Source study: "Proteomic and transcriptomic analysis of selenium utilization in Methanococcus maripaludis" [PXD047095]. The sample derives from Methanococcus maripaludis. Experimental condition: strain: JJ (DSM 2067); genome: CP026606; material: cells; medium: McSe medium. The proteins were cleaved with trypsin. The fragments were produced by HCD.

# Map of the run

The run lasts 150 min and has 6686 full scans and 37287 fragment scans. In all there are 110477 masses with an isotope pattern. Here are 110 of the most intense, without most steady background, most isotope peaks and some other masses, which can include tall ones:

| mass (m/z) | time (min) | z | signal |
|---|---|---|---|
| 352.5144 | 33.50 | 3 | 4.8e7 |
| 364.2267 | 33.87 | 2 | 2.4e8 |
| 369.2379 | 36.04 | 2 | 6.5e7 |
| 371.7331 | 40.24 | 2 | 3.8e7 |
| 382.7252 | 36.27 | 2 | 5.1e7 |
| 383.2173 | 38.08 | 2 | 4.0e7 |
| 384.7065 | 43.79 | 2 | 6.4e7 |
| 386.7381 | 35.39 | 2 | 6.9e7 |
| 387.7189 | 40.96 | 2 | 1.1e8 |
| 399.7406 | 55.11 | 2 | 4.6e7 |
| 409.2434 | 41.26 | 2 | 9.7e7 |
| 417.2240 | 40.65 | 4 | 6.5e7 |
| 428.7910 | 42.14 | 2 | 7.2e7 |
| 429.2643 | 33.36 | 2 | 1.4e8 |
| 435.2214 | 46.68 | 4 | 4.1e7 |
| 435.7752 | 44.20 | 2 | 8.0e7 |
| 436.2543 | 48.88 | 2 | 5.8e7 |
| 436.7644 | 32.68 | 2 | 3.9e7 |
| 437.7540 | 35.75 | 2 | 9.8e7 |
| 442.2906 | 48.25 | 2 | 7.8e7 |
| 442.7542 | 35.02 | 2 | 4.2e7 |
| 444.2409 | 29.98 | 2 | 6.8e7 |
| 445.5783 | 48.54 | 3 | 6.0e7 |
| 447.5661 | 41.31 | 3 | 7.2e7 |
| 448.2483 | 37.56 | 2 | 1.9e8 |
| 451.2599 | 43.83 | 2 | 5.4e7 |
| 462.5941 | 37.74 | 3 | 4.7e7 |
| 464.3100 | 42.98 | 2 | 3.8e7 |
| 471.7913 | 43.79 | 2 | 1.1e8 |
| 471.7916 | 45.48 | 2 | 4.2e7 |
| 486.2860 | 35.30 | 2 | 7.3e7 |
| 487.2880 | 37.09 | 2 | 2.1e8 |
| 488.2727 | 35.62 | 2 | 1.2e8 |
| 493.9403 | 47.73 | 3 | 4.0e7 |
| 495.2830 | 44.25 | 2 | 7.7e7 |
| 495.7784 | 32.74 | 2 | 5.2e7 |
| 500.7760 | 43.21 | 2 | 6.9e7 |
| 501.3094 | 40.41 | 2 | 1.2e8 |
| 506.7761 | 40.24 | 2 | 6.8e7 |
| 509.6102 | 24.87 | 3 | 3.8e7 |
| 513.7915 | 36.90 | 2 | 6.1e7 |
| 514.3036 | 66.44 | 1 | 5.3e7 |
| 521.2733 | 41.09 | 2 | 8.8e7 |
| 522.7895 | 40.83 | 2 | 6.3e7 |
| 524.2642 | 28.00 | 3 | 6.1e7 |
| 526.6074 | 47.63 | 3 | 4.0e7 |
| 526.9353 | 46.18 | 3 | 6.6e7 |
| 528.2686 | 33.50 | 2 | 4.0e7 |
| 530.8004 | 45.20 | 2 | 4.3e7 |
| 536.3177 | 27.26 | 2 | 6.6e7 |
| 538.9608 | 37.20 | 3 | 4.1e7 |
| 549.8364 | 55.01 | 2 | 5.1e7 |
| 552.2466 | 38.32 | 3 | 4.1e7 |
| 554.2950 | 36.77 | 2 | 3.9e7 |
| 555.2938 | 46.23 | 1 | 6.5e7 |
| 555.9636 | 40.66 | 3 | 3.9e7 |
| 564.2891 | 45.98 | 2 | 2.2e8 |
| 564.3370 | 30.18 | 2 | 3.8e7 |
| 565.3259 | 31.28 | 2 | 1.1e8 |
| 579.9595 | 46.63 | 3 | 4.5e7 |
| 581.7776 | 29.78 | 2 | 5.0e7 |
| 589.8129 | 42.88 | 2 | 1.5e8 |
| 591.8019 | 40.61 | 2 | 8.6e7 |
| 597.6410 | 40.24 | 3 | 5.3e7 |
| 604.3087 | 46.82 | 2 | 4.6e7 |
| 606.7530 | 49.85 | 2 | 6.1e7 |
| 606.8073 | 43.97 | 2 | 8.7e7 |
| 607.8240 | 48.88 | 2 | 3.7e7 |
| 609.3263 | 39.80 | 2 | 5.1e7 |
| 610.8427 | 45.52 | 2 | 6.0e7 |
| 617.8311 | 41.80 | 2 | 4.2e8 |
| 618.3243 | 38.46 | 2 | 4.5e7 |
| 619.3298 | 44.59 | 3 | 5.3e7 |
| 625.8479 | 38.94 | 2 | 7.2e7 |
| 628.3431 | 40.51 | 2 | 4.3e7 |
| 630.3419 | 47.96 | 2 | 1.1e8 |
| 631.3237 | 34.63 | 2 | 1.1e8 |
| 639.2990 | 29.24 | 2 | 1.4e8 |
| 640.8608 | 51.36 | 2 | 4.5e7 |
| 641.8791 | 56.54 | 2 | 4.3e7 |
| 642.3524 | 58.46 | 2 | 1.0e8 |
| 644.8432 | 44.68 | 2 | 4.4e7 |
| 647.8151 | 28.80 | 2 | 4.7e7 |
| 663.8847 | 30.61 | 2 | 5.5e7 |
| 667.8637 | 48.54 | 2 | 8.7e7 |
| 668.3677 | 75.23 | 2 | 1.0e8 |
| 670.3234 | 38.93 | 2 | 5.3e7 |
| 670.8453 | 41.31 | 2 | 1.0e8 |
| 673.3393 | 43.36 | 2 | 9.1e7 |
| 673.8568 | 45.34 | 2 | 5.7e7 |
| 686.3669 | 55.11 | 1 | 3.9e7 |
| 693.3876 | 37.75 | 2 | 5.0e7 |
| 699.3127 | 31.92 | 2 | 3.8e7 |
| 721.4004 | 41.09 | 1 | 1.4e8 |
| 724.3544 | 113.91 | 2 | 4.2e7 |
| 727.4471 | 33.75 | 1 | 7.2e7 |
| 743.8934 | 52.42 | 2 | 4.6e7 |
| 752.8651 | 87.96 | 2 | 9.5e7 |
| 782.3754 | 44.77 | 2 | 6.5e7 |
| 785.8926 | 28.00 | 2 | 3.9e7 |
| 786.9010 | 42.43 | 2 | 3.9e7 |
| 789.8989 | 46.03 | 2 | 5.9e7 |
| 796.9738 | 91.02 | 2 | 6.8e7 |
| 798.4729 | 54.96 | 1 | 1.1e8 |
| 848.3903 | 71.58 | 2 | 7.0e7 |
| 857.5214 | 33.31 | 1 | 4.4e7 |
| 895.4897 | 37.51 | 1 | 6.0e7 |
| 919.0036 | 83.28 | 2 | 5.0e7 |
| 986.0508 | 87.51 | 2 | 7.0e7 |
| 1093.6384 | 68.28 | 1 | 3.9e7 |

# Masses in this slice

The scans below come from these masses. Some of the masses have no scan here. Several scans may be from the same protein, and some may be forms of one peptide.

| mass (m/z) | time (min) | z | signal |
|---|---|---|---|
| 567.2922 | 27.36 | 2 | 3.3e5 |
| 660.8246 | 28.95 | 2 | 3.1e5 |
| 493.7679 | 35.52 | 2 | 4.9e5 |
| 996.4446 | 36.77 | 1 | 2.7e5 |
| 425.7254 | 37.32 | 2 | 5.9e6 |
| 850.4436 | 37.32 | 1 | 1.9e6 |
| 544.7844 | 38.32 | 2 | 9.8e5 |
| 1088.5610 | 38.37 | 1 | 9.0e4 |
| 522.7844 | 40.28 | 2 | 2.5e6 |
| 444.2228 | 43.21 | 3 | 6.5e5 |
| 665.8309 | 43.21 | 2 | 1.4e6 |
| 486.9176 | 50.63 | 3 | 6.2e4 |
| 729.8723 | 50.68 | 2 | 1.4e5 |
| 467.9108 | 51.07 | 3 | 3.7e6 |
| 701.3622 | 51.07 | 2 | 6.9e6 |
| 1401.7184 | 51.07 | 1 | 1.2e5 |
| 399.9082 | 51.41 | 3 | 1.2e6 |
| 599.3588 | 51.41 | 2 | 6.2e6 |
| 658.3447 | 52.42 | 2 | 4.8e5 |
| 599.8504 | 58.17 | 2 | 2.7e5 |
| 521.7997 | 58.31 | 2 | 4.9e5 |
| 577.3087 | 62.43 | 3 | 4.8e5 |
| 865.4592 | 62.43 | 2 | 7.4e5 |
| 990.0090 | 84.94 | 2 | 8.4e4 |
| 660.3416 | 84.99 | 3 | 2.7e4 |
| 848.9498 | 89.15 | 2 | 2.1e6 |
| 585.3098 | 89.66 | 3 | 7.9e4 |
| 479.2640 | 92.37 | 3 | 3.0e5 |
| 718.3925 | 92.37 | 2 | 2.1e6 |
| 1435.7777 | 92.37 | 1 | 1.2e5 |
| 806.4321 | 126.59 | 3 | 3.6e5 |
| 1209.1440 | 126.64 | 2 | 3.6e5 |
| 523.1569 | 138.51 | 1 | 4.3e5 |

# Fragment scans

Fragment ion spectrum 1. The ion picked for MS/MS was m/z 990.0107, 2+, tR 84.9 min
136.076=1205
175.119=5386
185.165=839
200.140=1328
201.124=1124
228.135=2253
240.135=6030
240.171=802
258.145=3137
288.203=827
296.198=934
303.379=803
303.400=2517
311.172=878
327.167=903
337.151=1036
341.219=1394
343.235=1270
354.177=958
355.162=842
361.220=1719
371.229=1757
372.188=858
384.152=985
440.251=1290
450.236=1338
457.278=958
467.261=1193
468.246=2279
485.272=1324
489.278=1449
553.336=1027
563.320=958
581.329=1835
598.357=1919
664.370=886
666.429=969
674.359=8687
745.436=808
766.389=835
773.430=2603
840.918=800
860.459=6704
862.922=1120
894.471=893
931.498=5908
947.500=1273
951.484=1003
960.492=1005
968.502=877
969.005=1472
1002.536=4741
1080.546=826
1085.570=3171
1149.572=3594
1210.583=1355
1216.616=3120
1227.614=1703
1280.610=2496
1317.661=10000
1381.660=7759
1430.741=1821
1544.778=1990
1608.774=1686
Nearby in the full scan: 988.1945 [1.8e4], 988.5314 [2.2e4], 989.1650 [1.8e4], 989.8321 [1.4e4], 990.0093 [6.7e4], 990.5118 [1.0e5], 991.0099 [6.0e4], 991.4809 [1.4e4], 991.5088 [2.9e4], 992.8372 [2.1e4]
Proposed peptide: GSLLNITMM(+15.99)AASVGQQSVR
Confidence: confident, 98%
Source protein: DNA-directed RNA polymerase subunit Rpo1N (rpoC_2, A0A2L1CBY2)
Fragment matches:
m/z 175.119: y1
m/z 200.140: int(LN-CO)
m/z 201.124: int(SL)
m/z 228.135: int(LN)
m/z 240.135: b3-H2O
m/z 258.145: b3
m/z 341.219: int(LLN)
m/z 343.235: a4
m/z 361.220: y3
m/z 371.229: b4
m/z 372.188: int(SVGQ)
m/z 457.278: a5
m/z 467.261: b5-H2O
m/z 468.246: b5-NH3
m/z 485.272: b5
m/z 489.278: y4
m/z 581.329: b6-NH3
m/z 598.357: b6
m/z 674.359: y6
m/z 773.430: y7
m/z 860.459: y8
m/z 931.498: y9
m/z 1002.536: y10
m/z 1085.570: y11-CH4SO
m/z 1149.572: y11
m/z 1216.616: y12-CH4SO
m/z 1280.610: y12
m/z 1317.661: y13-CH4SO
m/z 1381.660: y13
m/z 1430.741: y14-CH4SO
m/z 1544.778: y15-CH4SO
m/z 1608.774: y15

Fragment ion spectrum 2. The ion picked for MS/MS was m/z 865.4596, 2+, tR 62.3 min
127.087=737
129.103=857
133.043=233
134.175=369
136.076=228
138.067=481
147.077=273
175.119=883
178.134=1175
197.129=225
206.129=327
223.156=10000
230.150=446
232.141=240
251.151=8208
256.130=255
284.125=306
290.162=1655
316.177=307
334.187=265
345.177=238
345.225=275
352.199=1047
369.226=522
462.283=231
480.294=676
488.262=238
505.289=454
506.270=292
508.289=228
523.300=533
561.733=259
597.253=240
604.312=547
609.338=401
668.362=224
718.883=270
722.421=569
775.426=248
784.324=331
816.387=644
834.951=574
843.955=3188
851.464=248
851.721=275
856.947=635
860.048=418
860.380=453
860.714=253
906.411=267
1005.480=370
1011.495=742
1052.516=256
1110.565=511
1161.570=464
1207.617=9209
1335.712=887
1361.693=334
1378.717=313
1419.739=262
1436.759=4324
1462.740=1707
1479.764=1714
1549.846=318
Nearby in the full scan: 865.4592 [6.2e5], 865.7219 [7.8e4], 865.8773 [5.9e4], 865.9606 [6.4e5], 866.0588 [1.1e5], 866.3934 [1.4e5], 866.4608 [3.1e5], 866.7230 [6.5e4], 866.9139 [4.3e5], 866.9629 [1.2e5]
Proposed peptide: no peptide assigned

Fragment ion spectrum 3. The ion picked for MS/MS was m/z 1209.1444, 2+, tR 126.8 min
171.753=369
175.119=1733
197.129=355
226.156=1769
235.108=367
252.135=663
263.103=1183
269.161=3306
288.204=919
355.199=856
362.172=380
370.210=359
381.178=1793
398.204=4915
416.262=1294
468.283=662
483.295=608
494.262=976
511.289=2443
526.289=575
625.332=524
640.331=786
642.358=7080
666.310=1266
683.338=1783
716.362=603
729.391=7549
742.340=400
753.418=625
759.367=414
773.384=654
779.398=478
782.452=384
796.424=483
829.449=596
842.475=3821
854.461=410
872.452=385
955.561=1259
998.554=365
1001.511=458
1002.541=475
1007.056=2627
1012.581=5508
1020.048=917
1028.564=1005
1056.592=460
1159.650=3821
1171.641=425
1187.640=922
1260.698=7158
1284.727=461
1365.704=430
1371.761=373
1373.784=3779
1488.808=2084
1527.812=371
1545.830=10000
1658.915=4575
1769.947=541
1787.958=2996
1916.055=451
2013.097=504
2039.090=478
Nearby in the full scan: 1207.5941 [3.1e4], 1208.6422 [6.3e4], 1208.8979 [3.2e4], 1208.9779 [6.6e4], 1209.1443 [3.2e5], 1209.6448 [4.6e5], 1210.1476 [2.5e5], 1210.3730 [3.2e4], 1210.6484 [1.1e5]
Proposed peptide: FDVPK(+43.01)EIGDITFGLLSPEQIR
Confidence: fairly confident, 90%
Source protein: DNA-directed RNA polymerase subunit Rpo1N (rpoC_2, A0A2L1CBY2)
Fragment matches:
m/z 175.119: y1
m/z 197.129: int(VP)
m/z 235.108: a2
m/z 263.103: b2
m/z 269.161: int(PK(+43.01))
m/z 288.204: y2
m/z 362.172: b3
m/z 398.204: int(PK(+43.01)E)
m/z 416.262: y3
m/z 511.289: int(PK(+43.01)EI)
m/z 625.332: y5-NH3
m/z 642.358: y5
m/z 683.338: int(PK(+43.01)EIGD)
m/z 729.391: y6
m/z 742.340: b6-NH3
m/z 759.367: b6
m/z 779.398: b14-H2O++
m/z 842.475: y7
m/z 872.452: b7
m/z 955.561: y8
m/z 1001.511: b18++
m/z 1012.581: y9
m/z 1020.048: y18-NH3++
m/z 1028.564: y18++
m/z 1159.650: y10
m/z 1260.698: y11
m/z 1373.784: y12
m/z 1488.808: y13
m/z 1527.812: y14-H2O
m/z 1545.830: y14
m/z 1658.915: y15
m/z 1769.947: y16-H2O
m/z 1787.958: y16
m/z 2039.090: y18-NH3

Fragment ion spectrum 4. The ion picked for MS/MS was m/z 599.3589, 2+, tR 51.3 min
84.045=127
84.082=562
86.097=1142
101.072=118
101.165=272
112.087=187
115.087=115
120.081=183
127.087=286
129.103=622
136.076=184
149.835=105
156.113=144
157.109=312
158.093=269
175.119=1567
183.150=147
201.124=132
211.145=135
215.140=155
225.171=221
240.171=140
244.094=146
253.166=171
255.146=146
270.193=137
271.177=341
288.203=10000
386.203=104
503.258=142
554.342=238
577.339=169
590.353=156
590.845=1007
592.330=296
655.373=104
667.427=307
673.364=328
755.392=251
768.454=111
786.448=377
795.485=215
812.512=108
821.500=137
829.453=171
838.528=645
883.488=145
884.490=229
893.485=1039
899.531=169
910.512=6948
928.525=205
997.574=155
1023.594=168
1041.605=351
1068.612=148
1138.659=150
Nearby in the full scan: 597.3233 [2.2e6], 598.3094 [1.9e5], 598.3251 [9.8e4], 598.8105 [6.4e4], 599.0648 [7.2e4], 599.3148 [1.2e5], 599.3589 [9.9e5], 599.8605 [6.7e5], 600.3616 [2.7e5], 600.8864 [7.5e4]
Proposed peptide: RLVNALQDIR
Confidence: confident, 99%
Source protein: DNA-directed RNA polymerase subunit Rpo1N (rpoC_2, A0A2L1CBY2)
Fragment matches:
m/z 84.045: Q-NH3 immonium
m/z 86.097: L/I immonium
m/z 101.072: Q immonium
m/z 112.087: R-NH3 immonium
m/z 157.109: y1-H2O
m/z 158.093: y1-NH3
m/z 175.119: y1
m/z 244.094: int(QD)
m/z 253.166: b2-NH3
m/z 270.193: b2
m/z 271.177: y2-NH3
m/z 288.203: y2
m/z 386.203: y3-NH3
m/z 554.342: b5
m/z 590.353: precursor-H2O++
m/z 590.845: precursor-NH3++
m/z 667.427: b6
m/z 795.485: b7
m/z 829.453: y7
m/z 893.485: b8-NH3
m/z 910.512: b8
m/z 928.525: y8
m/z 1023.594: b9
m/z 1041.605: y9

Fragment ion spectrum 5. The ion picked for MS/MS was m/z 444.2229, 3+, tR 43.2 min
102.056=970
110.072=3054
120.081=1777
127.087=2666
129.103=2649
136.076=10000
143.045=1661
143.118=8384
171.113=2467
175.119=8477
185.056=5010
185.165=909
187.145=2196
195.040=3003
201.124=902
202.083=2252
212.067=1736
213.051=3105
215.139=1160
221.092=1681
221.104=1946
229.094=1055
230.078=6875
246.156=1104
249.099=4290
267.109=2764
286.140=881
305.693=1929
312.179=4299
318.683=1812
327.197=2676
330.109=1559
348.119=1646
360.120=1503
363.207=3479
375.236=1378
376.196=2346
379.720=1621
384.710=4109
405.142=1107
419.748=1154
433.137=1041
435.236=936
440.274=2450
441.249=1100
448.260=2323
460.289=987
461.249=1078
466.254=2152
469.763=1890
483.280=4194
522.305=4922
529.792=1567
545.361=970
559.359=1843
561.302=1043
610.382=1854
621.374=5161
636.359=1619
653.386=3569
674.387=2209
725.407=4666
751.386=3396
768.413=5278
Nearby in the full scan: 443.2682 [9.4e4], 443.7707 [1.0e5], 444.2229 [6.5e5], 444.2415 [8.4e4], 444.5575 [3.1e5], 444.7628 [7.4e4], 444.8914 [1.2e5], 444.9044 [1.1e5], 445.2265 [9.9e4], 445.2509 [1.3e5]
Proposed peptide: DNYGIDGIK(+43.01)HR
Confidence: fairly confident, 90%
Source protein: Probable GTP-binding protein EngB (engB, Q6LXQ9)
Fragment matches:
m/z 110.072: H immonium
m/z 136.076: Y immonium
m/z 143.118: int(GI-CO)
m/z 171.113: int(GI)
m/z 175.119: y1
m/z 202.083: a2
m/z 212.067: b2-H2O
m/z 213.051: b2-NH3
m/z 221.092: int(YG)
m/z 230.078: b2
m/z 286.140: int(GID)
m/z 312.179: y2
m/z 318.683: y5-NH3++
m/z 327.197: y5++
m/z 376.196: y6-NH3++
m/z 384.710: y6++
m/z 433.137: b4-NH3
m/z 441.249: y7++
m/z 461.249: y8-NH3++
m/z 466.254: y3-NH3
m/z 469.763: y8++
m/z 483.280: y3
m/z 636.359: y5-NH3
m/z 653.386: y5
m/z 751.386: y6-NH3
m/z 768.413: y6

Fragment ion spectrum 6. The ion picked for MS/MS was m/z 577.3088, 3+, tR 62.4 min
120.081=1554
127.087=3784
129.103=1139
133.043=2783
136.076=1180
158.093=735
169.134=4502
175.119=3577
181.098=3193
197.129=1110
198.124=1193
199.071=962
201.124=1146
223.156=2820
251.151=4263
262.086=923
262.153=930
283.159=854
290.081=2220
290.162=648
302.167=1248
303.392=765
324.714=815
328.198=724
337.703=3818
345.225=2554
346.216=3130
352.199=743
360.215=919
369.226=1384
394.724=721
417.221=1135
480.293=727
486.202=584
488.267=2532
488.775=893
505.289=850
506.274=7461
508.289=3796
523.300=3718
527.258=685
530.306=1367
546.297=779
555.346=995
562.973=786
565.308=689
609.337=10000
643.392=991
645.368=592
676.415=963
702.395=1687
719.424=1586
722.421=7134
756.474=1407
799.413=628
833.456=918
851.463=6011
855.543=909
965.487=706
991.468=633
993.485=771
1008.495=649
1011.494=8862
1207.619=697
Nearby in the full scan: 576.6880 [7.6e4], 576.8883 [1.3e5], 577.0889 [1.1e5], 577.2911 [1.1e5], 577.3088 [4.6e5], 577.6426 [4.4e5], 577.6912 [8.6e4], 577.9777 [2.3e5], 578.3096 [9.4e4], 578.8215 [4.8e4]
Proposed peptide: HITK(+43.01)PVC(+57.02)EITYGIR
Confidence: fairly confident, 90%
Source protein: Methyl-coenzyme M reductase operon protein C (mcrC, A0A2L1CBQ8)
Fragment matches:
m/z 133.043: C(cam) immonium
m/z 136.076: Y immonium
m/z 158.093: y1-NH3
m/z 169.134: int(PV-CO)
m/z 175.119: y1
m/z 197.129: int(PV)
m/z 223.156: a2
m/z 251.151: b2
m/z 262.086: int(C(+57.02)E-CO)
m/z 262.153: b4++
m/z 290.081: int(C(+57.02)E)
m/z 302.167: b5-NH3++
m/z 328.198: y3-NH3
m/z 345.225: y3
m/z 352.199: b3
m/z 360.215: b6++
m/z 486.202: int(PVC(+57.02)E)
m/z 505.289: b4-H2O
m/z 506.274: b4-NH3
m/z 508.289: y4
m/z 523.300: b4
m/z 609.337: y5
m/z 702.395: b6-NH3
m/z 719.424: b6
m/z 722.421: y6
m/z 833.456: y7-H2O
m/z 851.463: y7
m/z 991.468: b8-NH3
m/z 993.485: y8-H2O
m/z 1008.495: b8
m/z 1011.494: y8
m/z 1207.619: y10

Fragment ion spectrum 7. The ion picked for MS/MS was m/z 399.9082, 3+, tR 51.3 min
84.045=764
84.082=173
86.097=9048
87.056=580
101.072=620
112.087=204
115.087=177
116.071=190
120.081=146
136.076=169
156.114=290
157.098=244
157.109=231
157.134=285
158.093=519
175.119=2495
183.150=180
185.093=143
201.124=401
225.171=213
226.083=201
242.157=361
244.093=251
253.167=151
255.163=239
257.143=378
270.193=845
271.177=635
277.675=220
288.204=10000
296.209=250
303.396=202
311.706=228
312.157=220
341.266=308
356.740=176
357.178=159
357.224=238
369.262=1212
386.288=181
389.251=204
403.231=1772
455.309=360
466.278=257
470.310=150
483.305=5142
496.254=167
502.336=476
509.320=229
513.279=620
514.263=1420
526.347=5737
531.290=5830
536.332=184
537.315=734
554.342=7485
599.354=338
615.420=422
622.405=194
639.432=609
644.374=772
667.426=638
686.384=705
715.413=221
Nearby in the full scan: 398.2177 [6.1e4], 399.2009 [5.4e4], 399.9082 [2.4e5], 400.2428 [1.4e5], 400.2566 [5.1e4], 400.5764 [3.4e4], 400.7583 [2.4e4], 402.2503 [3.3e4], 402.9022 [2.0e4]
Same neutral mass as scan 4, at another charge and at about the same time. The peaks in common include scan 4's b2, b5, b6, y1 and y2.
Proposed peptide: RLVNALQDIR
Confidence: confident, 99%
Source protein: DNA-directed RNA polymerase subunit Rpo1N (rpoC_2, A0A2L1CBY2)
Fragment matches:
m/z 84.045: Q-NH3 immonium
m/z 86.097: L/I immonium
m/z 87.056: N immonium
m/z 101.072: Q immonium
m/z 112.087: R-NH3 immonium
m/z 157.109: y1-H2O
m/z 158.093: y1-NH3
m/z 175.119: y1
m/z 242.157: b4++
m/z 244.093: int(QD)
m/z 253.167: b2-NH3
m/z 257.143: y4-H2O++
m/z 270.193: b2
m/z 271.177: y2-NH3
m/z 277.675: b5++
m/z 288.204: y2
m/z 341.266: a3
m/z 357.178: int(LQD)
m/z 369.262: b3
m/z 403.231: y3
m/z 455.309: a4
m/z 466.278: b4-NH3
m/z 483.305: b4
m/z 513.279: y4-H2O
m/z 514.263: y4-NH3
m/z 526.347: a5
m/z 531.290: y4
m/z 536.332: b5-H2O
m/z 537.315: b5-NH3
m/z 554.342: b5
m/z 599.354: precursor++
m/z 639.432: a6
m/z 644.374: y5
m/z 667.426: b6
m/z 715.413: y6

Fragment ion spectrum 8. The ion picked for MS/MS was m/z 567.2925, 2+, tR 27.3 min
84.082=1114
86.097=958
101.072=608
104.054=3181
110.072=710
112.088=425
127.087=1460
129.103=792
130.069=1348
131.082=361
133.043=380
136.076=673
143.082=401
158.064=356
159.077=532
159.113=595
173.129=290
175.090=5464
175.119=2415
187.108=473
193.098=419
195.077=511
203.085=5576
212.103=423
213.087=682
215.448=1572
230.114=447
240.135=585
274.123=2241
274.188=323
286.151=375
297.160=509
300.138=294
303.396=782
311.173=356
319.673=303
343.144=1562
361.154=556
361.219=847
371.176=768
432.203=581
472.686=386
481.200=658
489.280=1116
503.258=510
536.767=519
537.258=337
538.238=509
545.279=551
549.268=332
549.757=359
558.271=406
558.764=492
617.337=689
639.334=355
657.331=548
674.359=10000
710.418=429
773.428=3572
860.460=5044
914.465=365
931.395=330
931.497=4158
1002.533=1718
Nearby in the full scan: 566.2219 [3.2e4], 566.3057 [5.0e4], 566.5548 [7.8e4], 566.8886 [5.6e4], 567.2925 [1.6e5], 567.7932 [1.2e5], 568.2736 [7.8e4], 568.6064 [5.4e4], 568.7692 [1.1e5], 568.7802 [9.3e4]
Compared with scan 1, this peptide measures about 845.44 Da lighter. The peaks in common include scan 1's y1, y3, y4, y6, y7, y8, y9 and y10.
Proposed peptide: MAASVGQQSVR
Confidence: confident, 99%
Source protein: DNA-directed RNA polymerase subunit Rpo1N (rpoC_2, A0A2L1CBY2)
Fragment matches:
m/z 101.072: Q immonium
m/z 104.054: M immonium
m/z 112.088: R-NH3 immonium
m/z 131.082: int(AS-CO)
m/z 143.082: int(AA)
m/z 159.077: int(AS)
m/z 159.113: int(SV-CO)
m/z 175.090: a2
m/z 175.119: y1
m/z 187.108: int(SV)
m/z 203.085: b2
m/z 212.103: int(AAS-H2O)
m/z 230.114: int(AAS)
m/z 274.123: b3
m/z 274.188: y2
m/z 343.144: b4-H2O
m/z 361.154: b4
m/z 361.219: y3
m/z 489.280: y4
m/z 617.337: y5
m/z 657.331: y6-NH3
m/z 674.359: y6
m/z 773.428: y7
m/z 860.460: y8
m/z 914.465: y9-NH3
m/z 931.497: y9
m/z 1002.533: y10

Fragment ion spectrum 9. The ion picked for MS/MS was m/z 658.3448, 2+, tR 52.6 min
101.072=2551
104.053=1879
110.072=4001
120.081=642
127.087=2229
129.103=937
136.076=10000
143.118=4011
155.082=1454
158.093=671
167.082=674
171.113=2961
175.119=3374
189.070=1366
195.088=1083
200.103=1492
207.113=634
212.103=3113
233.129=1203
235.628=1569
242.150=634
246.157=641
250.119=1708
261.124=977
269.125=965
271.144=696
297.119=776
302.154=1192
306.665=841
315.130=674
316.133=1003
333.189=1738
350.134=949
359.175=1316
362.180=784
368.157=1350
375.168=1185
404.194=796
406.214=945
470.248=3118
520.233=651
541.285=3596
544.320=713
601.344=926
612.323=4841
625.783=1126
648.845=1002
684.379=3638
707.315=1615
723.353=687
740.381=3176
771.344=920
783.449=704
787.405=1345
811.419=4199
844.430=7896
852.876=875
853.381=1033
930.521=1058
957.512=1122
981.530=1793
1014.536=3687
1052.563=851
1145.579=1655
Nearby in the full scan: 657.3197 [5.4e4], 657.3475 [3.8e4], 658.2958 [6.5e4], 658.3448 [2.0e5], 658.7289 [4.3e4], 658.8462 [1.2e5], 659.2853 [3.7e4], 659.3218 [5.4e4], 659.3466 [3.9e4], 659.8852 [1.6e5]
Proposed peptide: AVMGLGEGGGLAQR
Confidence: confident, 99%
Source protein: Methyl-coenzyme M reductase operon protein C (mcrC, A0A2L1CBQ8)
Fragment matches:
m/z 101.072: Q immonium
m/z 104.053: M immonium
m/z 143.118: a2
m/z 158.093: y1-NH3
m/z 171.113: b2
m/z 175.119: y1
m/z 242.150: int(GLA)
m/z 302.154: b3
m/z 359.175: b4
m/z 544.320: y5
m/z 601.344: y6
m/z 787.405: y8
m/z 844.430: y9
m/z 957.512: y10
m/z 1014.536: y11
m/z 1145.579: y12

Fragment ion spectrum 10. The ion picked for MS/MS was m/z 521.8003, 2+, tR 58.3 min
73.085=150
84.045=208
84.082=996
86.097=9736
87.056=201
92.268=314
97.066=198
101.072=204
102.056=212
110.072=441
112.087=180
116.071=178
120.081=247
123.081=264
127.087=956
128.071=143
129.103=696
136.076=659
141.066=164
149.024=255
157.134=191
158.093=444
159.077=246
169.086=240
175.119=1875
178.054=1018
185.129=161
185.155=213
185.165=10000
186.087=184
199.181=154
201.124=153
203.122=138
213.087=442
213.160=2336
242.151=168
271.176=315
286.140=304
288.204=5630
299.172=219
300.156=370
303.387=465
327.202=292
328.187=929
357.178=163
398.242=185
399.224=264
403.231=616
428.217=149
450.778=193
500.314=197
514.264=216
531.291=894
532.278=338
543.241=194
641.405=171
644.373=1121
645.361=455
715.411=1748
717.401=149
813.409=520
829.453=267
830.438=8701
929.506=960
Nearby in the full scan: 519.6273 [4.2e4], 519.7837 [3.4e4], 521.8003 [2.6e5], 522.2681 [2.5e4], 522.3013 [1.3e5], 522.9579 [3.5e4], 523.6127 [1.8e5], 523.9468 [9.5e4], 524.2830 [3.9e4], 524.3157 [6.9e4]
Relative to scan 7, this peptide measures about 155.12 Da lighter. Shared peaks include that scan's y1, y2, y3, y4, y5 and y6. Moved by the same mass: scan 7's b4 to 328.187 (b3 here), b5 to 399.224 (b4 here).
Proposed peptide: LVN(+0.98)ALQDIR
Confidence: confident, 99%
Source protein: DNA-directed RNA polymerase subunit Rpo1N (rpoC_2, A0A2L1CBY2)
Fragment matches:
m/z 84.045: Q-NH3 immonium
m/z 86.097: L/I immonium
m/z 101.072: Q immonium
m/z 112.087: R-NH3 immonium
m/z 157.134: int(AL-CO)
m/z 158.093: y1-NH3
m/z 175.119: y1
m/z 185.129: int(AL)
m/z 185.165: a2
m/z 213.160: b2
m/z 242.151: int(LQ)
m/z 271.176: y2-NH3
m/z 286.140: int(VN(+0.98)A)
m/z 288.204: y2
m/z 300.156: int(N(+0.98)AL)
m/z 328.187: b3
m/z 357.178: int(LQD)
m/z 399.224: b4
m/z 403.231: y3
m/z 428.217: int(N(+0.98)ALQ)
m/z 514.264: y4-NH3
m/z 531.291: y4
m/z 644.373: y5
m/z 715.411: y6
m/z 813.409: y7-NH3
m/z 830.438: y7
m/z 929.506: y8

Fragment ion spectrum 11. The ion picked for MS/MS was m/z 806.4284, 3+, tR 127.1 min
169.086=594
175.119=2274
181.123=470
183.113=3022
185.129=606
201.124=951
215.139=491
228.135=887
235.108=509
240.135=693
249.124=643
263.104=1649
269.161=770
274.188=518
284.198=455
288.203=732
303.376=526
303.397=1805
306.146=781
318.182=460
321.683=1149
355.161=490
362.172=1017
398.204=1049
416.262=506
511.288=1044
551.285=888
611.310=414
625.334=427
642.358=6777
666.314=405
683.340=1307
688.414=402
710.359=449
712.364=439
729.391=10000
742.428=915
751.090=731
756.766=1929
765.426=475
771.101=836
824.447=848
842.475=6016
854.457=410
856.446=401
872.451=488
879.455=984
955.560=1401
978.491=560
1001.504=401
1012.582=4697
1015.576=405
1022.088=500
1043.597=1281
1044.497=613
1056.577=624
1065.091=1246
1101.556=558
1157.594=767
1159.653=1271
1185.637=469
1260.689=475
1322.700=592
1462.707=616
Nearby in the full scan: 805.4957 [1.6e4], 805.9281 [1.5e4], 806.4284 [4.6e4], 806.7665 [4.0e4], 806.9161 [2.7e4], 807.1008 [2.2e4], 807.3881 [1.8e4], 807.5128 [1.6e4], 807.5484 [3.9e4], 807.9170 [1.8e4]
Same neutral mass as scan 3, in a different charge state and at about the same time. Shared peaks include that scan's y3, y5, y6, y7, y8, y9, y10 and y11.
Proposed peptide: FDVPK(+43.01)EIGDITFGLLSPEQIR
Confidence: fairly confident, 90%
Source protein: DNA-directed RNA polymerase subunit Rpo1N (rpoC_2, A0A2L1CBY2)
Fragment matches:
m/z 175.119: y1
m/z 183.113: int(LS-H2O)
m/z 201.124: int(LS)
m/z 215.139: int(IT)
m/z 235.108: a2
m/z 249.124: int(TF)
m/z 263.104: b2
m/z 269.161: int(PK(+43.01))
m/z 284.198: int(GLL)
m/z 288.203: y2
m/z 306.146: int(TFG)
m/z 318.182: int(FGL)
m/z 321.683: y5++
m/z 355.161: int(PEQ)
m/z 362.172: b3
m/z 398.204: int(PK(+43.01)E)
m/z 416.262: y3
m/z 511.288: int(PK(+43.01)EI)
m/z 625.334: y5-NH3
m/z 642.358: y5
m/z 683.340: int(PK(+43.01)EIGD)
m/z 712.364: y6-NH3
m/z 729.391: y6
m/z 842.475: y7
m/z 872.451: b7
m/z 879.455: b16-H2O++
m/z 955.560: y8
m/z 1001.504: b18++
m/z 1012.582: y9
m/z 1044.497: b9
m/z 1157.594: b10
m/z 1159.653: y10
m/z 1260.689: y11

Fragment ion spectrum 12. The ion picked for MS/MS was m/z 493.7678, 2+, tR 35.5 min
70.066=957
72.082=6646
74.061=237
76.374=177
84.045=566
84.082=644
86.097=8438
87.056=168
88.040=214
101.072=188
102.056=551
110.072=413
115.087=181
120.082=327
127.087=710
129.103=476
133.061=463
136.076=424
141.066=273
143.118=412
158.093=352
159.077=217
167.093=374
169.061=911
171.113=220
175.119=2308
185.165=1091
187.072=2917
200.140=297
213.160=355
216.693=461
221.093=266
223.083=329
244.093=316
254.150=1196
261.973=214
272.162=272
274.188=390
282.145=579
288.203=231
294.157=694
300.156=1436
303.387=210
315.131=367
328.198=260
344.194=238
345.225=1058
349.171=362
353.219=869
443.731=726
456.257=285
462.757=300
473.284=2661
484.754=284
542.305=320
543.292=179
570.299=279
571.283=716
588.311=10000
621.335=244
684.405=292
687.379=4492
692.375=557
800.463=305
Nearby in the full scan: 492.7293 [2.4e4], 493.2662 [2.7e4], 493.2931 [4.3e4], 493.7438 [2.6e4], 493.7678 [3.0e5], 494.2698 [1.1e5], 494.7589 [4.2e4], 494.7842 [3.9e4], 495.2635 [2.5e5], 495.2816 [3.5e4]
Proposed peptide: EGLVDQAVR
Confidence: confident, 99%
Source protein: DNA-directed RNA polymerase subunit Rpo1N (rpoC_2, A0A2L1CBY2)
Fragment matches:
m/z 72.082: V immonium
m/z 84.045: E-H2O immonium
m/z 86.097: L/I immonium
m/z 88.040: D immonium
m/z 101.072: Q immonium
m/z 102.056: a1
m/z 143.118: int(GL-CO)
m/z 158.093: y1-NH3
m/z 159.077: a2
m/z 169.061: b2-H2O
m/z 171.113: int(GL)
m/z 175.119: y1
m/z 185.165: int(LV-CO)
m/z 187.072: b2
m/z 213.160: int(LV)
m/z 244.093: int(DQ)
m/z 272.162: a3
m/z 274.188: y2
m/z 282.145: b3-H2O
m/z 300.156: b3
m/z 315.131: int(DQA)
m/z 328.198: y3-NH3
m/z 344.194: y6++
m/z 345.225: y3
m/z 456.257: y4-NH3
m/z 473.284: y4
m/z 570.299: y5-H2O
m/z 571.283: y5-NH3
m/z 588.311: y5
m/z 687.379: y6
m/z 800.463: y7

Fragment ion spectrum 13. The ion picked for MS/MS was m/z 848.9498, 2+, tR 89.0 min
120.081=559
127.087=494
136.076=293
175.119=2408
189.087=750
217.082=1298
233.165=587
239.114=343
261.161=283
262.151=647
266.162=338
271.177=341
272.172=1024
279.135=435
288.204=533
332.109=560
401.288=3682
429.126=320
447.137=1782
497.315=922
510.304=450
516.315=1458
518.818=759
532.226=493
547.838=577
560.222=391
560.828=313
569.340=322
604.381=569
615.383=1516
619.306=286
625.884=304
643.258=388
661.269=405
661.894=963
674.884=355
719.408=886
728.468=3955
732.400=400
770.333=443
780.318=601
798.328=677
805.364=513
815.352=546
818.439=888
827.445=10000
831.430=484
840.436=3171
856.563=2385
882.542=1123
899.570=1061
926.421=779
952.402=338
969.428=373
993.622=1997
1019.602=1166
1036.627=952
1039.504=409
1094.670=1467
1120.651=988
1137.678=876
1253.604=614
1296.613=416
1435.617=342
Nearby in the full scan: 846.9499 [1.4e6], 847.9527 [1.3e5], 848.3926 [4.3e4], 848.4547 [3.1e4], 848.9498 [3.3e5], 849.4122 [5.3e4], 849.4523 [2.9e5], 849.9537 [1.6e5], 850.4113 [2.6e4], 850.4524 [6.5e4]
Proposed peptide: SEDDLTHK(+43.01)LVDIIR
Confidence: fairly confident, 90%
Source protein: DNA-directed RNA polymerase subunit Rpo1N (rpoC_2, A0A2L1CBY2)
Fragment matches:
m/z 175.119: y1
m/z 189.087: a2
m/z 217.082: b2
m/z 239.114: int(TH)
m/z 271.177: y2-NH3
m/z 288.204: y2
m/z 332.109: b3
m/z 401.288: y3
m/z 429.126: b4-H2O
m/z 447.137: b4
m/z 510.304: y8-NH3++
m/z 516.315: y4
m/z 518.818: y8++
m/z 532.226: a5
m/z 560.222: b5
m/z 560.828: y9-NH3++
m/z 569.340: y9++
m/z 615.383: y5
m/z 625.884: y10++
m/z 643.258: b6-H2O
m/z 661.269: b6
m/z 674.884: y11-NH3++
m/z 728.468: y6
m/z 732.400: y12-NH3++
m/z 770.333: a7
m/z 780.318: b7-H2O
m/z 798.328: b7
m/z 840.436: precursor-NH3++
m/z 882.542: y7-NH3
m/z 899.570: y7
m/z 952.402: b8-NH3
m/z 969.428: b8
m/z 1019.602: y8-NH3
m/z 1036.627: y8
m/z 1120.651: y9-NH3
m/z 1137.678: y9
m/z 1296.613: b11

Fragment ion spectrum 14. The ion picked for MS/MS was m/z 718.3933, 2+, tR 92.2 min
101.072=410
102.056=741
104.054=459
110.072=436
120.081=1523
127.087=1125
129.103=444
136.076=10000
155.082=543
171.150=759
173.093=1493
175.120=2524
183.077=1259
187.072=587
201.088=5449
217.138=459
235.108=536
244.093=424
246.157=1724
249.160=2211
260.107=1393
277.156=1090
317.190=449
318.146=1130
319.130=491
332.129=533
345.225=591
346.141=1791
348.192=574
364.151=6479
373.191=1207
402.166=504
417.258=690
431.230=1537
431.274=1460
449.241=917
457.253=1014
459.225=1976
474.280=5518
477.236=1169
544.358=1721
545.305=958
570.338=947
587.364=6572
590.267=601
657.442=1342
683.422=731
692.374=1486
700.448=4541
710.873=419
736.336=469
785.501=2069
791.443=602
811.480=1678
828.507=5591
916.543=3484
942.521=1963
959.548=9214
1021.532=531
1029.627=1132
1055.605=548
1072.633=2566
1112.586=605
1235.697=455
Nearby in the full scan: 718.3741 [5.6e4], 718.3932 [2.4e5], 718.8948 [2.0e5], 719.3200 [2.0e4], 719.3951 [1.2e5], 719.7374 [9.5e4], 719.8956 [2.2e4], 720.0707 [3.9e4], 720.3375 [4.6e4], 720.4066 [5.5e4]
Proposed peptide: EAYIMQILGK(+43.01)AR
Confidence: fairly confident, 90%
Source protein: DNA-directed RNA polymerase subunit Rpo1N (rpoC_2, A0A2L1CBY2)
Fragment matches:
m/z 101.072: Q immonium
m/z 102.056: a1
m/z 104.054: M immonium
m/z 136.076: Y immonium
m/z 173.093: a2
m/z 175.120: y1
m/z 183.077: b2-H2O
m/z 201.088: b2
m/z 235.108: int(AY)
m/z 246.157: y2
m/z 249.160: int(YI-CO)
m/z 260.107: int(MQ)
m/z 277.156: int(YI)
m/z 346.141: b3-H2O
m/z 348.192: int(AYI)
m/z 364.151: b3
m/z 373.191: int(IMQ)
m/z 417.258: y3
m/z 449.241: a4
m/z 457.253: y4-NH3
m/z 459.225: b4-H2O
m/z 474.280: y4
m/z 477.236: b4
m/z 570.338: y5-NH3
m/z 587.364: y5
m/z 590.267: b5-H2O
m/z 683.422: y6-NH3
m/z 700.448: y6
m/z 736.336: b6
m/z 811.480: y7-NH3
m/z 828.507: y7
m/z 942.521: y8-NH3
m/z 959.548: y8
m/z 1055.605: y9-NH3
m/z 1072.633: y9
m/z 1235.697: y10

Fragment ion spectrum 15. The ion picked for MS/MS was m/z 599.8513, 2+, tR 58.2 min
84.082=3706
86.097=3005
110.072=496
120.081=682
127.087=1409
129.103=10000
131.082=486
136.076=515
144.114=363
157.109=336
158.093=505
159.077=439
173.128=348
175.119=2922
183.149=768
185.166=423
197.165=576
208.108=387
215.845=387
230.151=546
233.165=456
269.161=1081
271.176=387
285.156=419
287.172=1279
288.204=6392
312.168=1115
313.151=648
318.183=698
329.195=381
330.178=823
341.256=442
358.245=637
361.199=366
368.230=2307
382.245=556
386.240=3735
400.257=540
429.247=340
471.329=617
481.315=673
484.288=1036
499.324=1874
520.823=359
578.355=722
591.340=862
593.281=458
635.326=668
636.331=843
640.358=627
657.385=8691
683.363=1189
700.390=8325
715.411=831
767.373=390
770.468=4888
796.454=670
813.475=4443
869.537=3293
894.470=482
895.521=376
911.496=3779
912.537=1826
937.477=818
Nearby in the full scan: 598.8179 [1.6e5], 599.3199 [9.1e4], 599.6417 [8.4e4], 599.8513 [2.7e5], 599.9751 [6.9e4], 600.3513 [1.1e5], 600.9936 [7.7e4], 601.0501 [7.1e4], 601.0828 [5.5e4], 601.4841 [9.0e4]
Compared with scan 4, the neutral mass is about 0.98 Da heavier. The peaks in common include that scan's y1 and y2. Shifted by that mass: that scan's b8 to 911.496.
Proposed peptide: RLVN(+0.98)ALQDIR
Confidence: tentative, 50%
Source protein: DNA-directed RNA polymerase subunit Rpo1N (rpoC_2, A0A2L1CBY2), if the peptide is right
Fragment matches:
m/z 86.097: L/I immonium
m/z 157.109: y1-H2O
m/z 158.093: y1-NH3
m/z 175.119: y1
m/z 269.161: b5-H2O++
m/z 271.176: y2-NH3
m/z 288.204: y2
m/z 484.288: b4
m/z 591.340: precursor-NH3++
m/z 715.411: y6
m/z 894.470: b8-NH3
m/z 911.496: b8

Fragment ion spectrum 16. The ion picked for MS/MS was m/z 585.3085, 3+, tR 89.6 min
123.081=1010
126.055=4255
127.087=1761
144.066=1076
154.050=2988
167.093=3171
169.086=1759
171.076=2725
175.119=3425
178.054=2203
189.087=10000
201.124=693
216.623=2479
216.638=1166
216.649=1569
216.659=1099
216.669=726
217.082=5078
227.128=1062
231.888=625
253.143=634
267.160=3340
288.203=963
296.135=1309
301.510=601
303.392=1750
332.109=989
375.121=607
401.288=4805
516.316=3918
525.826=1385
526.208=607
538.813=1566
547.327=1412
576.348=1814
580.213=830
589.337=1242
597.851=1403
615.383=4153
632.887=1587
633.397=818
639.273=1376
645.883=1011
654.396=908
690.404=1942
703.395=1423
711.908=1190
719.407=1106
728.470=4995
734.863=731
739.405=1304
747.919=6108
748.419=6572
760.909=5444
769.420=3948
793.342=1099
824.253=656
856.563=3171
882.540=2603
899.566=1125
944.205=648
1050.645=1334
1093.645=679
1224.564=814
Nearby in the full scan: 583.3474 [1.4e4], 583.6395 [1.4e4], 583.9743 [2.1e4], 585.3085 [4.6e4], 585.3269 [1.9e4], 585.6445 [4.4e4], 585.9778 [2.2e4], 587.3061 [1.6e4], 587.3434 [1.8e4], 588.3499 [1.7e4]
Against scan 13, the neutral mass is about 57.02 Da heavier. Recurring here: scan 13's b2, b3, y1, y2, y3, y4, y5 and y6. Moved by the same mass, divided by the ion's charge: that scan's y8 to 1093.645, y8++ to 547.327, y9++ to 597.851, y10++ to 654.396.
Proposed peptide: SEDDLTHK(+100.02)LVDIIR
Confidence: leaning, 70%
Source protein: DNA-directed RNA polymerase subunit Rpo1N (rpoC_2, A0A2L1CBY2), if the peptide is right
Fragment matches:
m/z 175.119: y1
m/z 189.087: a2
m/z 217.082: b2
m/z 288.203: y2
m/z 332.109: b3
m/z 401.288: y3
m/z 516.316: y4
m/z 538.813: y8-NH3++
m/z 547.327: y8++
m/z 589.337: y9-NH3++
m/z 597.851: y9++
m/z 615.383: y5
m/z 645.883: y10-NH3++
m/z 654.396: y10++
m/z 703.395: y11-NH3++
m/z 711.908: y11++
m/z 728.470: y6
m/z 760.909: y12-NH3++
m/z 769.420: y12++
m/z 1093.645: y8

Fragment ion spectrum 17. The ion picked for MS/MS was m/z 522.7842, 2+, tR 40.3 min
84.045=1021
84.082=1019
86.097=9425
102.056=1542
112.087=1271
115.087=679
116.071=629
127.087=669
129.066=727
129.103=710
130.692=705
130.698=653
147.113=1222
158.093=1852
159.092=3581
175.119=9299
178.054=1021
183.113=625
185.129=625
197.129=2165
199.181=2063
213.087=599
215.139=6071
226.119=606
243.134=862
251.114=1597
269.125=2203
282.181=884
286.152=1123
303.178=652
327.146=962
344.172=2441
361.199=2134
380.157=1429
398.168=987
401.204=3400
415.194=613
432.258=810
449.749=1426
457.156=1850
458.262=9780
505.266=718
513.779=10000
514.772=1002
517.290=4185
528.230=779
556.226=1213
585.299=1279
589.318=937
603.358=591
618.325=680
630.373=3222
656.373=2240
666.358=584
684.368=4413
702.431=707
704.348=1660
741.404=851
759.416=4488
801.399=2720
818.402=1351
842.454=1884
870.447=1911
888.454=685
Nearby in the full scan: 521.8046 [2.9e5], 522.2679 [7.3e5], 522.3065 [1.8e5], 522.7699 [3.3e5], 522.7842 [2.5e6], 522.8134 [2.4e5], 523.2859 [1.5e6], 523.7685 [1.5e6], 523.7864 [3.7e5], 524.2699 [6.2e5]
Proposed peptide: ERELGVWR
Confidence: confident, 99%
Source protein: Threonine synthase (HNP87_001068, A0A7J9NI09)
Fragment matches:
m/z 84.045: E-H2O immonium
m/z 86.097: L/I immonium
m/z 102.056: a1
m/z 112.087: R-NH3 immonium
m/z 158.093: y1-NH3
m/z 159.092: W immonium
m/z 175.119: y1
m/z 215.139: int(EL-CO)
m/z 243.134: int(EL)
m/z 269.125: b2-NH3
m/z 286.152: b2
m/z 344.172: y2-NH3
m/z 361.199: y2
m/z 398.168: b3-NH3
m/z 415.194: b3
m/z 449.749: y7-NH3++
m/z 458.262: y7++
m/z 513.779: precursor-H2O++
m/z 517.290: y4
m/z 585.299: b5
m/z 630.373: y5
m/z 656.373: a6
m/z 666.358: b6-H2O
m/z 684.368: b6
m/z 741.404: y6-H2O
m/z 759.416: y6
m/z 842.454: a7
m/z 870.447: b7

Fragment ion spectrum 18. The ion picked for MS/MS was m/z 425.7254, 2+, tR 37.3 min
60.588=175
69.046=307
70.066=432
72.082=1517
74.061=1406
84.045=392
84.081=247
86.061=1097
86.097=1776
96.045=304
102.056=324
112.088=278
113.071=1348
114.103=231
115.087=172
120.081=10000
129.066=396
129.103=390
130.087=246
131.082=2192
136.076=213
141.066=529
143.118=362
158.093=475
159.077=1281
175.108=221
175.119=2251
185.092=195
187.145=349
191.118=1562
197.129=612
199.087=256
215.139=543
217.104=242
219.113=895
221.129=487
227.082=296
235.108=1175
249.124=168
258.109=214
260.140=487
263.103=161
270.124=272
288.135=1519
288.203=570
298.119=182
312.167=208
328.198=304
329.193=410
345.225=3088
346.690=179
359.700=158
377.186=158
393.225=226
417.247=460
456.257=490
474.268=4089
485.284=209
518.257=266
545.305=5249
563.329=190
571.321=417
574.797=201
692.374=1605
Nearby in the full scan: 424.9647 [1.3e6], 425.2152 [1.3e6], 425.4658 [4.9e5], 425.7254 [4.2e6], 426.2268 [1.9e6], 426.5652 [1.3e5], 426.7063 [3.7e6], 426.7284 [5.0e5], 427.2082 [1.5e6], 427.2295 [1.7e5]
Proposed peptide: GTFAEGLR
Confidence: confident, 99%
Source protein: Methyl-coenzyme M reductase operon protein C (mcrC, A0A2L1CBQ8)
Fragment matches:
m/z 74.061: T immonium
m/z 84.045: E-H2O immonium
m/z 86.097: L/I immonium
m/z 102.056: E immonium
m/z 112.088: R-NH3 immonium
m/z 120.081: F immonium
m/z 131.082: a2
m/z 141.066: b2-H2O
m/z 158.093: y1-NH3
m/z 159.077: b2
m/z 175.119: y1
m/z 191.118: int(FA-CO)
m/z 219.113: int(FA)
m/z 221.129: int(TF-CO)
m/z 249.124: int(TF)
m/z 258.109: int(AEG)
m/z 288.135: b3-H2O
m/z 288.203: y2
m/z 328.198: y3-NH3
m/z 345.225: y3
m/z 346.690: y6++
m/z 377.186: b4
m/z 456.257: y4-H2O
m/z 474.268: y4
m/z 545.305: y5
m/z 692.374: y6

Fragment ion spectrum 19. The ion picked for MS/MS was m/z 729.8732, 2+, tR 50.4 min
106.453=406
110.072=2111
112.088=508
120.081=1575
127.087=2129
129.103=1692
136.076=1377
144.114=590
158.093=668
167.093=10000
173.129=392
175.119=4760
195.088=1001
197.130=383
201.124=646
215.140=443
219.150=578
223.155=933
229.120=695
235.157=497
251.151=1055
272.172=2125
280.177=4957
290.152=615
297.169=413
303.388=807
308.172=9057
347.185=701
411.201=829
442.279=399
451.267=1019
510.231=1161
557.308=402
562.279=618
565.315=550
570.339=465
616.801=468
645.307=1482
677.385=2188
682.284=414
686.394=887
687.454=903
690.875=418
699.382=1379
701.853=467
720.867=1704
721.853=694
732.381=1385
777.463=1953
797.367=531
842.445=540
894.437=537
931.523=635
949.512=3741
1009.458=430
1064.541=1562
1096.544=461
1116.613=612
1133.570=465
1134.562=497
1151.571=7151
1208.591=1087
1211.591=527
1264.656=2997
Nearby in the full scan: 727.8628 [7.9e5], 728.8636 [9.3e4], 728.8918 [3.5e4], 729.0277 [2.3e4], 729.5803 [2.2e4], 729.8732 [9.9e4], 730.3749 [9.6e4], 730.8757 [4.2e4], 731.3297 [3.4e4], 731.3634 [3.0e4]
Proposed peptide: H(+57.02)LSDGDIVLYNR
Confidence: fairly confident, 85%
Source protein: DNA-directed RNA polymerase subunit Rpo1N (rpoC_2, A0A2L1CBY2)
Fragment matches:
m/z 110.072: H immonium
m/z 112.088: R-NH3 immonium
m/z 136.076: Y immonium
m/z 158.093: y1-NH3
m/z 167.093: a1
m/z 173.129: int(LS-CO)
m/z 175.119: y1
m/z 201.124: int(LS)
m/z 229.120: int(DI)
m/z 280.177: a2
m/z 308.172: b2
m/z 510.231: b4
m/z 565.315: y4
m/z 682.284: b6
m/z 720.867: precursor-H2O++
m/z 777.463: y6
m/z 894.437: b8
m/z 949.512: y8
m/z 1064.541: y9
m/z 1133.570: y10-H2O
m/z 1151.571: y10
m/z 1264.656: y11

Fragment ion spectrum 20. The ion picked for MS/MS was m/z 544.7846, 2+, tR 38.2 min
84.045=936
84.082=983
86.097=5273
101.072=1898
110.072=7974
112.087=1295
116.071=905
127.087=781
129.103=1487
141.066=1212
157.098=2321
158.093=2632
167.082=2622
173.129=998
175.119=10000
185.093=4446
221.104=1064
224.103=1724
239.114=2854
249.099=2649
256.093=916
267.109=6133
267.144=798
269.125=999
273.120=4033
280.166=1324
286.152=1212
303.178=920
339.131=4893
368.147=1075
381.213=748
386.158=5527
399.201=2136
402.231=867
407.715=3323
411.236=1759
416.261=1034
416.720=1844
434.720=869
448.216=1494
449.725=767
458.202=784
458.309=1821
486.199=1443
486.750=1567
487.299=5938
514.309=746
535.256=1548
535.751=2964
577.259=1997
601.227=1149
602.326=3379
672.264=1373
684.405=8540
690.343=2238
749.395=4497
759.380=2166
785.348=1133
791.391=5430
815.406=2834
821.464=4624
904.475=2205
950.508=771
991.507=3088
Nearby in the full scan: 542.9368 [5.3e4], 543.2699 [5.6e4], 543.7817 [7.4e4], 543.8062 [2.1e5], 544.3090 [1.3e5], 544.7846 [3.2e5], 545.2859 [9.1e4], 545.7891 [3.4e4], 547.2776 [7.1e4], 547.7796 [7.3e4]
Proposed peptide: PSITLESGER
Confidence: confident, 99%
Source protein: DNA-directed RNA polymerase subunit Rpo1N (rpoC_2, A0A2L1CBY2)
Fragment matches:
m/z 84.045: E-H2O immonium
m/z 86.097: L/I immonium
m/z 112.087: R-NH3 immonium
m/z 157.098: a2
m/z 158.093: y1-NH3
m/z 167.082: b2-H2O
m/z 175.119: y1
m/z 185.093: b2
m/z 280.166: b3-H2O
m/z 286.152: y2-H2O
m/z 381.213: b4-H2O
m/z 448.216: y4
m/z 577.259: y5
m/z 690.343: y6
m/z 791.391: y7
m/z 904.475: y8
m/z 991.507: y9

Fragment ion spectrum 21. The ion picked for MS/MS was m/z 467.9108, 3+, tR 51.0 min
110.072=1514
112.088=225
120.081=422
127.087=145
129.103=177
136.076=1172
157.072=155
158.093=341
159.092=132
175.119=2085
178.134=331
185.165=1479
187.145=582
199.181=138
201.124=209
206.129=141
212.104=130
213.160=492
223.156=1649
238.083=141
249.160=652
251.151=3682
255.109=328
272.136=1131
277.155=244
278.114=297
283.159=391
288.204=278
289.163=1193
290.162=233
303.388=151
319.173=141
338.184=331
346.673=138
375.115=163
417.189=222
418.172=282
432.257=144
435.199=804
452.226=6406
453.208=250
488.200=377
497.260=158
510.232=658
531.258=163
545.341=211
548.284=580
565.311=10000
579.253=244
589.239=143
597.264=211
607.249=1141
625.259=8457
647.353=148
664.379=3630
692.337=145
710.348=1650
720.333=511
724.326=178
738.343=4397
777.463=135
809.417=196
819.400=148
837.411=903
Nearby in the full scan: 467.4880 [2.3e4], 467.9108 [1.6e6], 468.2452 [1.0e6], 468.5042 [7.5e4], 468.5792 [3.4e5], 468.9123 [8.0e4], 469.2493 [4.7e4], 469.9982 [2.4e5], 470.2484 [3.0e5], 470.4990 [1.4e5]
Against scan 19, this peptide measures about 57.02 Da lighter. The peaks in common include scan 19's y1, y4 and y6. Shifted by that mass: scan 19's b2 to 251.151, b4 to 453.208, b6 to 625.259, b8 to 837.411.
Proposed peptide: HLSDGDIVLYNR
Confidence: confident, 99%
Source protein: DNA-directed RNA polymerase subunit Rpo1N (rpoC_2, A0A2L1CBY2)
Fragment matches:
m/z 110.072: H immonium
m/z 112.088: R-NH3 immonium
m/z 136.076: Y immonium
m/z 158.093: y1-NH3
m/z 175.119: y1
m/z 185.165: int(IV-CO)
m/z 201.124: int(LS)
m/z 213.160: int(IV)
m/z 223.156: a2
m/z 249.160: int(LY-CO)
m/z 251.151: b2
m/z 272.136: y2-NH3
m/z 277.155: int(LY)
m/z 278.114: int(YN)
m/z 283.159: y4++
m/z 289.163: y2
m/z 338.184: b3
m/z 375.115: int(SDGD)
m/z 435.199: b4-H2O
m/z 452.226: y3
m/z 453.208: b4
m/z 510.232: b5
m/z 548.284: y4-NH3
m/z 565.311: y4
m/z 597.264: a6
m/z 607.249: b6-H2O
m/z 625.259: b6
m/z 647.353: y5-NH3
m/z 664.379: y5
m/z 710.348: a7
m/z 720.333: b7-H2O
m/z 738.343: b7
m/z 777.463: y6
m/z 809.417: a8
m/z 819.400: b8-H2O
m/z 837.411: b8

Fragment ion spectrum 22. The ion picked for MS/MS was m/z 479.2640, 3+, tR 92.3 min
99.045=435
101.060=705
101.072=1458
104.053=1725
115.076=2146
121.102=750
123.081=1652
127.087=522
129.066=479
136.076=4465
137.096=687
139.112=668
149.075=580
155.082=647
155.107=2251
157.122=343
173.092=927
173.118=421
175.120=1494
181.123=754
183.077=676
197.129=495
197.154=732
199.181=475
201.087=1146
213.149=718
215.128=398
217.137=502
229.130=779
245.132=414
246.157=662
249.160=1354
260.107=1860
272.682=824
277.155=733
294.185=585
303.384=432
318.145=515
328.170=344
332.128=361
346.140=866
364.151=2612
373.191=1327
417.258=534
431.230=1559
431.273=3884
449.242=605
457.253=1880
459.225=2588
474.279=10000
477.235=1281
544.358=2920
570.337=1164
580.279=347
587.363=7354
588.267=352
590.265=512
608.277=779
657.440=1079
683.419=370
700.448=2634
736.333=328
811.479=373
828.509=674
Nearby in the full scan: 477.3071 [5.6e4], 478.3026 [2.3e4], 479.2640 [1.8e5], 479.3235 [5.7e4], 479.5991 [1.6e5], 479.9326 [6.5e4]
The same neutral mass as scan 14, at another charge and at about the same time. Shared peaks include scan 14's b6, y1, y2, y3, y4, y5, y6 and y7.
Proposed peptide: EAYIMQILGK(+43.01)AR
Confidence: fairly confident, 90%
Source protein: DNA-directed RNA polymerase subunit Rpo1N (rpoC_2, A0A2L1CBY2)
Fragment matches:
m/z 101.072: Q immonium
m/z 104.053: M immonium
m/z 136.076: Y immonium
m/z 173.092: a2
m/z 175.120: y1
m/z 183.077: b2-H2O
m/z 201.087: b2
m/z 217.137: int(IM-CO)
m/z 229.130: y2-NH3
m/z 245.132: int(IM)
m/z 246.157: y2
m/z 249.160: int(YI-CO)
m/z 260.107: int(MQ)
m/z 277.155: int(YI)
m/z 294.185: y5++
m/z 346.140: b3-H2O
m/z 364.151: b3
m/z 373.191: int(IMQ)
m/z 417.258: y3
m/z 449.242: a4
m/z 457.253: y4-NH3
m/z 459.225: b4-H2O
m/z 474.279: y4
m/z 477.235: b4
m/z 570.337: y5-NH3
m/z 580.279: a5
m/z 587.363: y5
m/z 590.265: b5-H2O
m/z 608.277: b5
m/z 683.419: y6-NH3
m/z 700.448: y6
m/z 736.333: b6
m/z 811.479: y7-NH3
m/z 828.509: y7

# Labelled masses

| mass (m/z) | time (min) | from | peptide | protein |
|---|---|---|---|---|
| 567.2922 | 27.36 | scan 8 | MAASVGQQSVR | DNA-directed RNA polymerase subunit Rpo1N (A0A2L1CBY2) |
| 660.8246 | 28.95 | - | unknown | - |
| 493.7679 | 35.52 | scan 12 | EGLVDQAVR | DNA-directed RNA polymerase subunit Rpo1N (A0A2L1CBY2) |
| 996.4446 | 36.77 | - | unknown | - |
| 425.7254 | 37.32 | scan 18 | GTFAEGLR | mcrC |
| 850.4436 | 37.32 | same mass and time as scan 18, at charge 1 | GTFAEGLR | mcrC |
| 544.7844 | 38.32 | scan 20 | PSITLESGER | DNA-directed RNA polymerase subunit Rpo1N (A0A2L1CBY2) |
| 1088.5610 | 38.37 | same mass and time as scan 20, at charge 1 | PSITLESGER | DNA-directed RNA polymerase subunit Rpo1N (A0A2L1CBY2) |
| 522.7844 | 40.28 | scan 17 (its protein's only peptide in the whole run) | ERELGVWR | Threonine synthase (A0A7J9NI09) (rests on one peptide) |
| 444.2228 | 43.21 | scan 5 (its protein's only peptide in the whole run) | DNYGIDGIK(+43.01)HR | engB (rests on one peptide) |
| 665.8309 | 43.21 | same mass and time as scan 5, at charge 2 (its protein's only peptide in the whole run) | DNYGIDGIK(+43.01)HR | engB (rests on one peptide) |
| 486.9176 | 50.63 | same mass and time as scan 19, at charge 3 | H(+57.02)LSDGDIVLYNR | DNA-directed RNA polymerase subunit Rpo1N (A0A2L1CBY2) |
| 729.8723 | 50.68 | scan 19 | H(+57.02)LSDGDIVLYNR | DNA-directed RNA polymerase subunit Rpo1N (A0A2L1CBY2) |
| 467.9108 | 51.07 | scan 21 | HLSDGDIVLYNR | DNA-directed RNA polymerase subunit Rpo1N (A0A2L1CBY2) |
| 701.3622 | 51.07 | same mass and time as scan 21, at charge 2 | HLSDGDIVLYNR | DNA-directed RNA polymerase subunit Rpo1N (A0A2L1CBY2) |
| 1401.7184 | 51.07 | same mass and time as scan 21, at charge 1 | HLSDGDIVLYNR | DNA-directed RNA polymerase subunit Rpo1N (A0A2L1CBY2) |
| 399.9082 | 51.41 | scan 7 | RLVNALQDIR | DNA-directed RNA polymerase subunit Rpo1N (A0A2L1CBY2) |
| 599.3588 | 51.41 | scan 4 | RLVNALQDIR | DNA-directed RNA polymerase subunit Rpo1N (A0A2L1CBY2) |
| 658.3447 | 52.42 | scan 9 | AVMGLGEGGGLAQR | mcrC |
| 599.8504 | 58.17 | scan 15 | RLVN(+0.98)ALQDIR (uncertain) | DNA-directed RNA polymerase subunit Rpo1N (A0A2L1CBY2), if the peptide is right |
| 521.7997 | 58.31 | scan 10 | LVN(+0.98)ALQDIR | DNA-directed RNA polymerase subunit Rpo1N (A0A2L1CBY2) |
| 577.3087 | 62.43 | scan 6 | HITK(+43.01)PVC(+57.02)EITYGIR | mcrC |
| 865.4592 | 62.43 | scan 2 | unknown | - |
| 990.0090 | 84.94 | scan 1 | GSLLNITMM(+15.99)AASVGQQSVR | DNA-directed RNA polymerase subunit Rpo1N (A0A2L1CBY2) |
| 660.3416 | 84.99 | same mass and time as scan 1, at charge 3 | GSLLNITMM(+15.99)AASVGQQSVR | DNA-directed RNA polymerase subunit Rpo1N (A0A2L1CBY2) |
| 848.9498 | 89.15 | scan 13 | SEDDLTHK(+43.01)LVDIIR | DNA-directed RNA polymerase subunit Rpo1N (A0A2L1CBY2) |
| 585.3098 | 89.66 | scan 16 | SEDDLTHK(+100.02)LVDIIR (uncertain) | DNA-directed RNA polymerase subunit Rpo1N (A0A2L1CBY2), if the peptide is right |
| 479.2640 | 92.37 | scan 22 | EAYIMQILGK(+43.01)AR | DNA-directed RNA polymerase subunit Rpo1N (A0A2L1CBY2) |
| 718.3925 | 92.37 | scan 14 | EAYIMQILGK(+43.01)AR | DNA-directed RNA polymerase subunit Rpo1N (A0A2L1CBY2) |
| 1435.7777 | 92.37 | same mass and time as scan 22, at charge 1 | EAYIMQILGK(+43.01)AR | DNA-directed RNA polymerase subunit Rpo1N (A0A2L1CBY2) |
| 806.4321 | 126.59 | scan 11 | FDVPK(+43.01)EIGDITFGLLSPEQIR | DNA-directed RNA polymerase subunit Rpo1N (A0A2L1CBY2) |
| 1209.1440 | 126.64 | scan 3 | FDVPK(+43.01)EIGDITFGLLSPEQIR | DNA-directed RNA polymerase subunit Rpo1N (A0A2L1CBY2) |
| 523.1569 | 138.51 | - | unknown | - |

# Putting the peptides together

- Scans 1, 3, 4, 7, 8, 10, 11, 12, 13, 14, 19, 20, 21 and 22: 10 peptides of DNA-directed RNA polymerase subunit Rpo1N (rpoC_2, A0A2L1CBY2). These scans cover residues 4-24, 224-247, 420-431, 705-716, 743-761, 812-820 and 830-839 of its 937 residues. Scans 15 and 16 may belong here too.
- Scans 6, 9 and 18: 3 peptides of Methyl-coenzyme M reductase operon protein C (mcrC, A0A2L1CBQ8). These scans cover residues 14-35 and 49-62 of its 198 residues.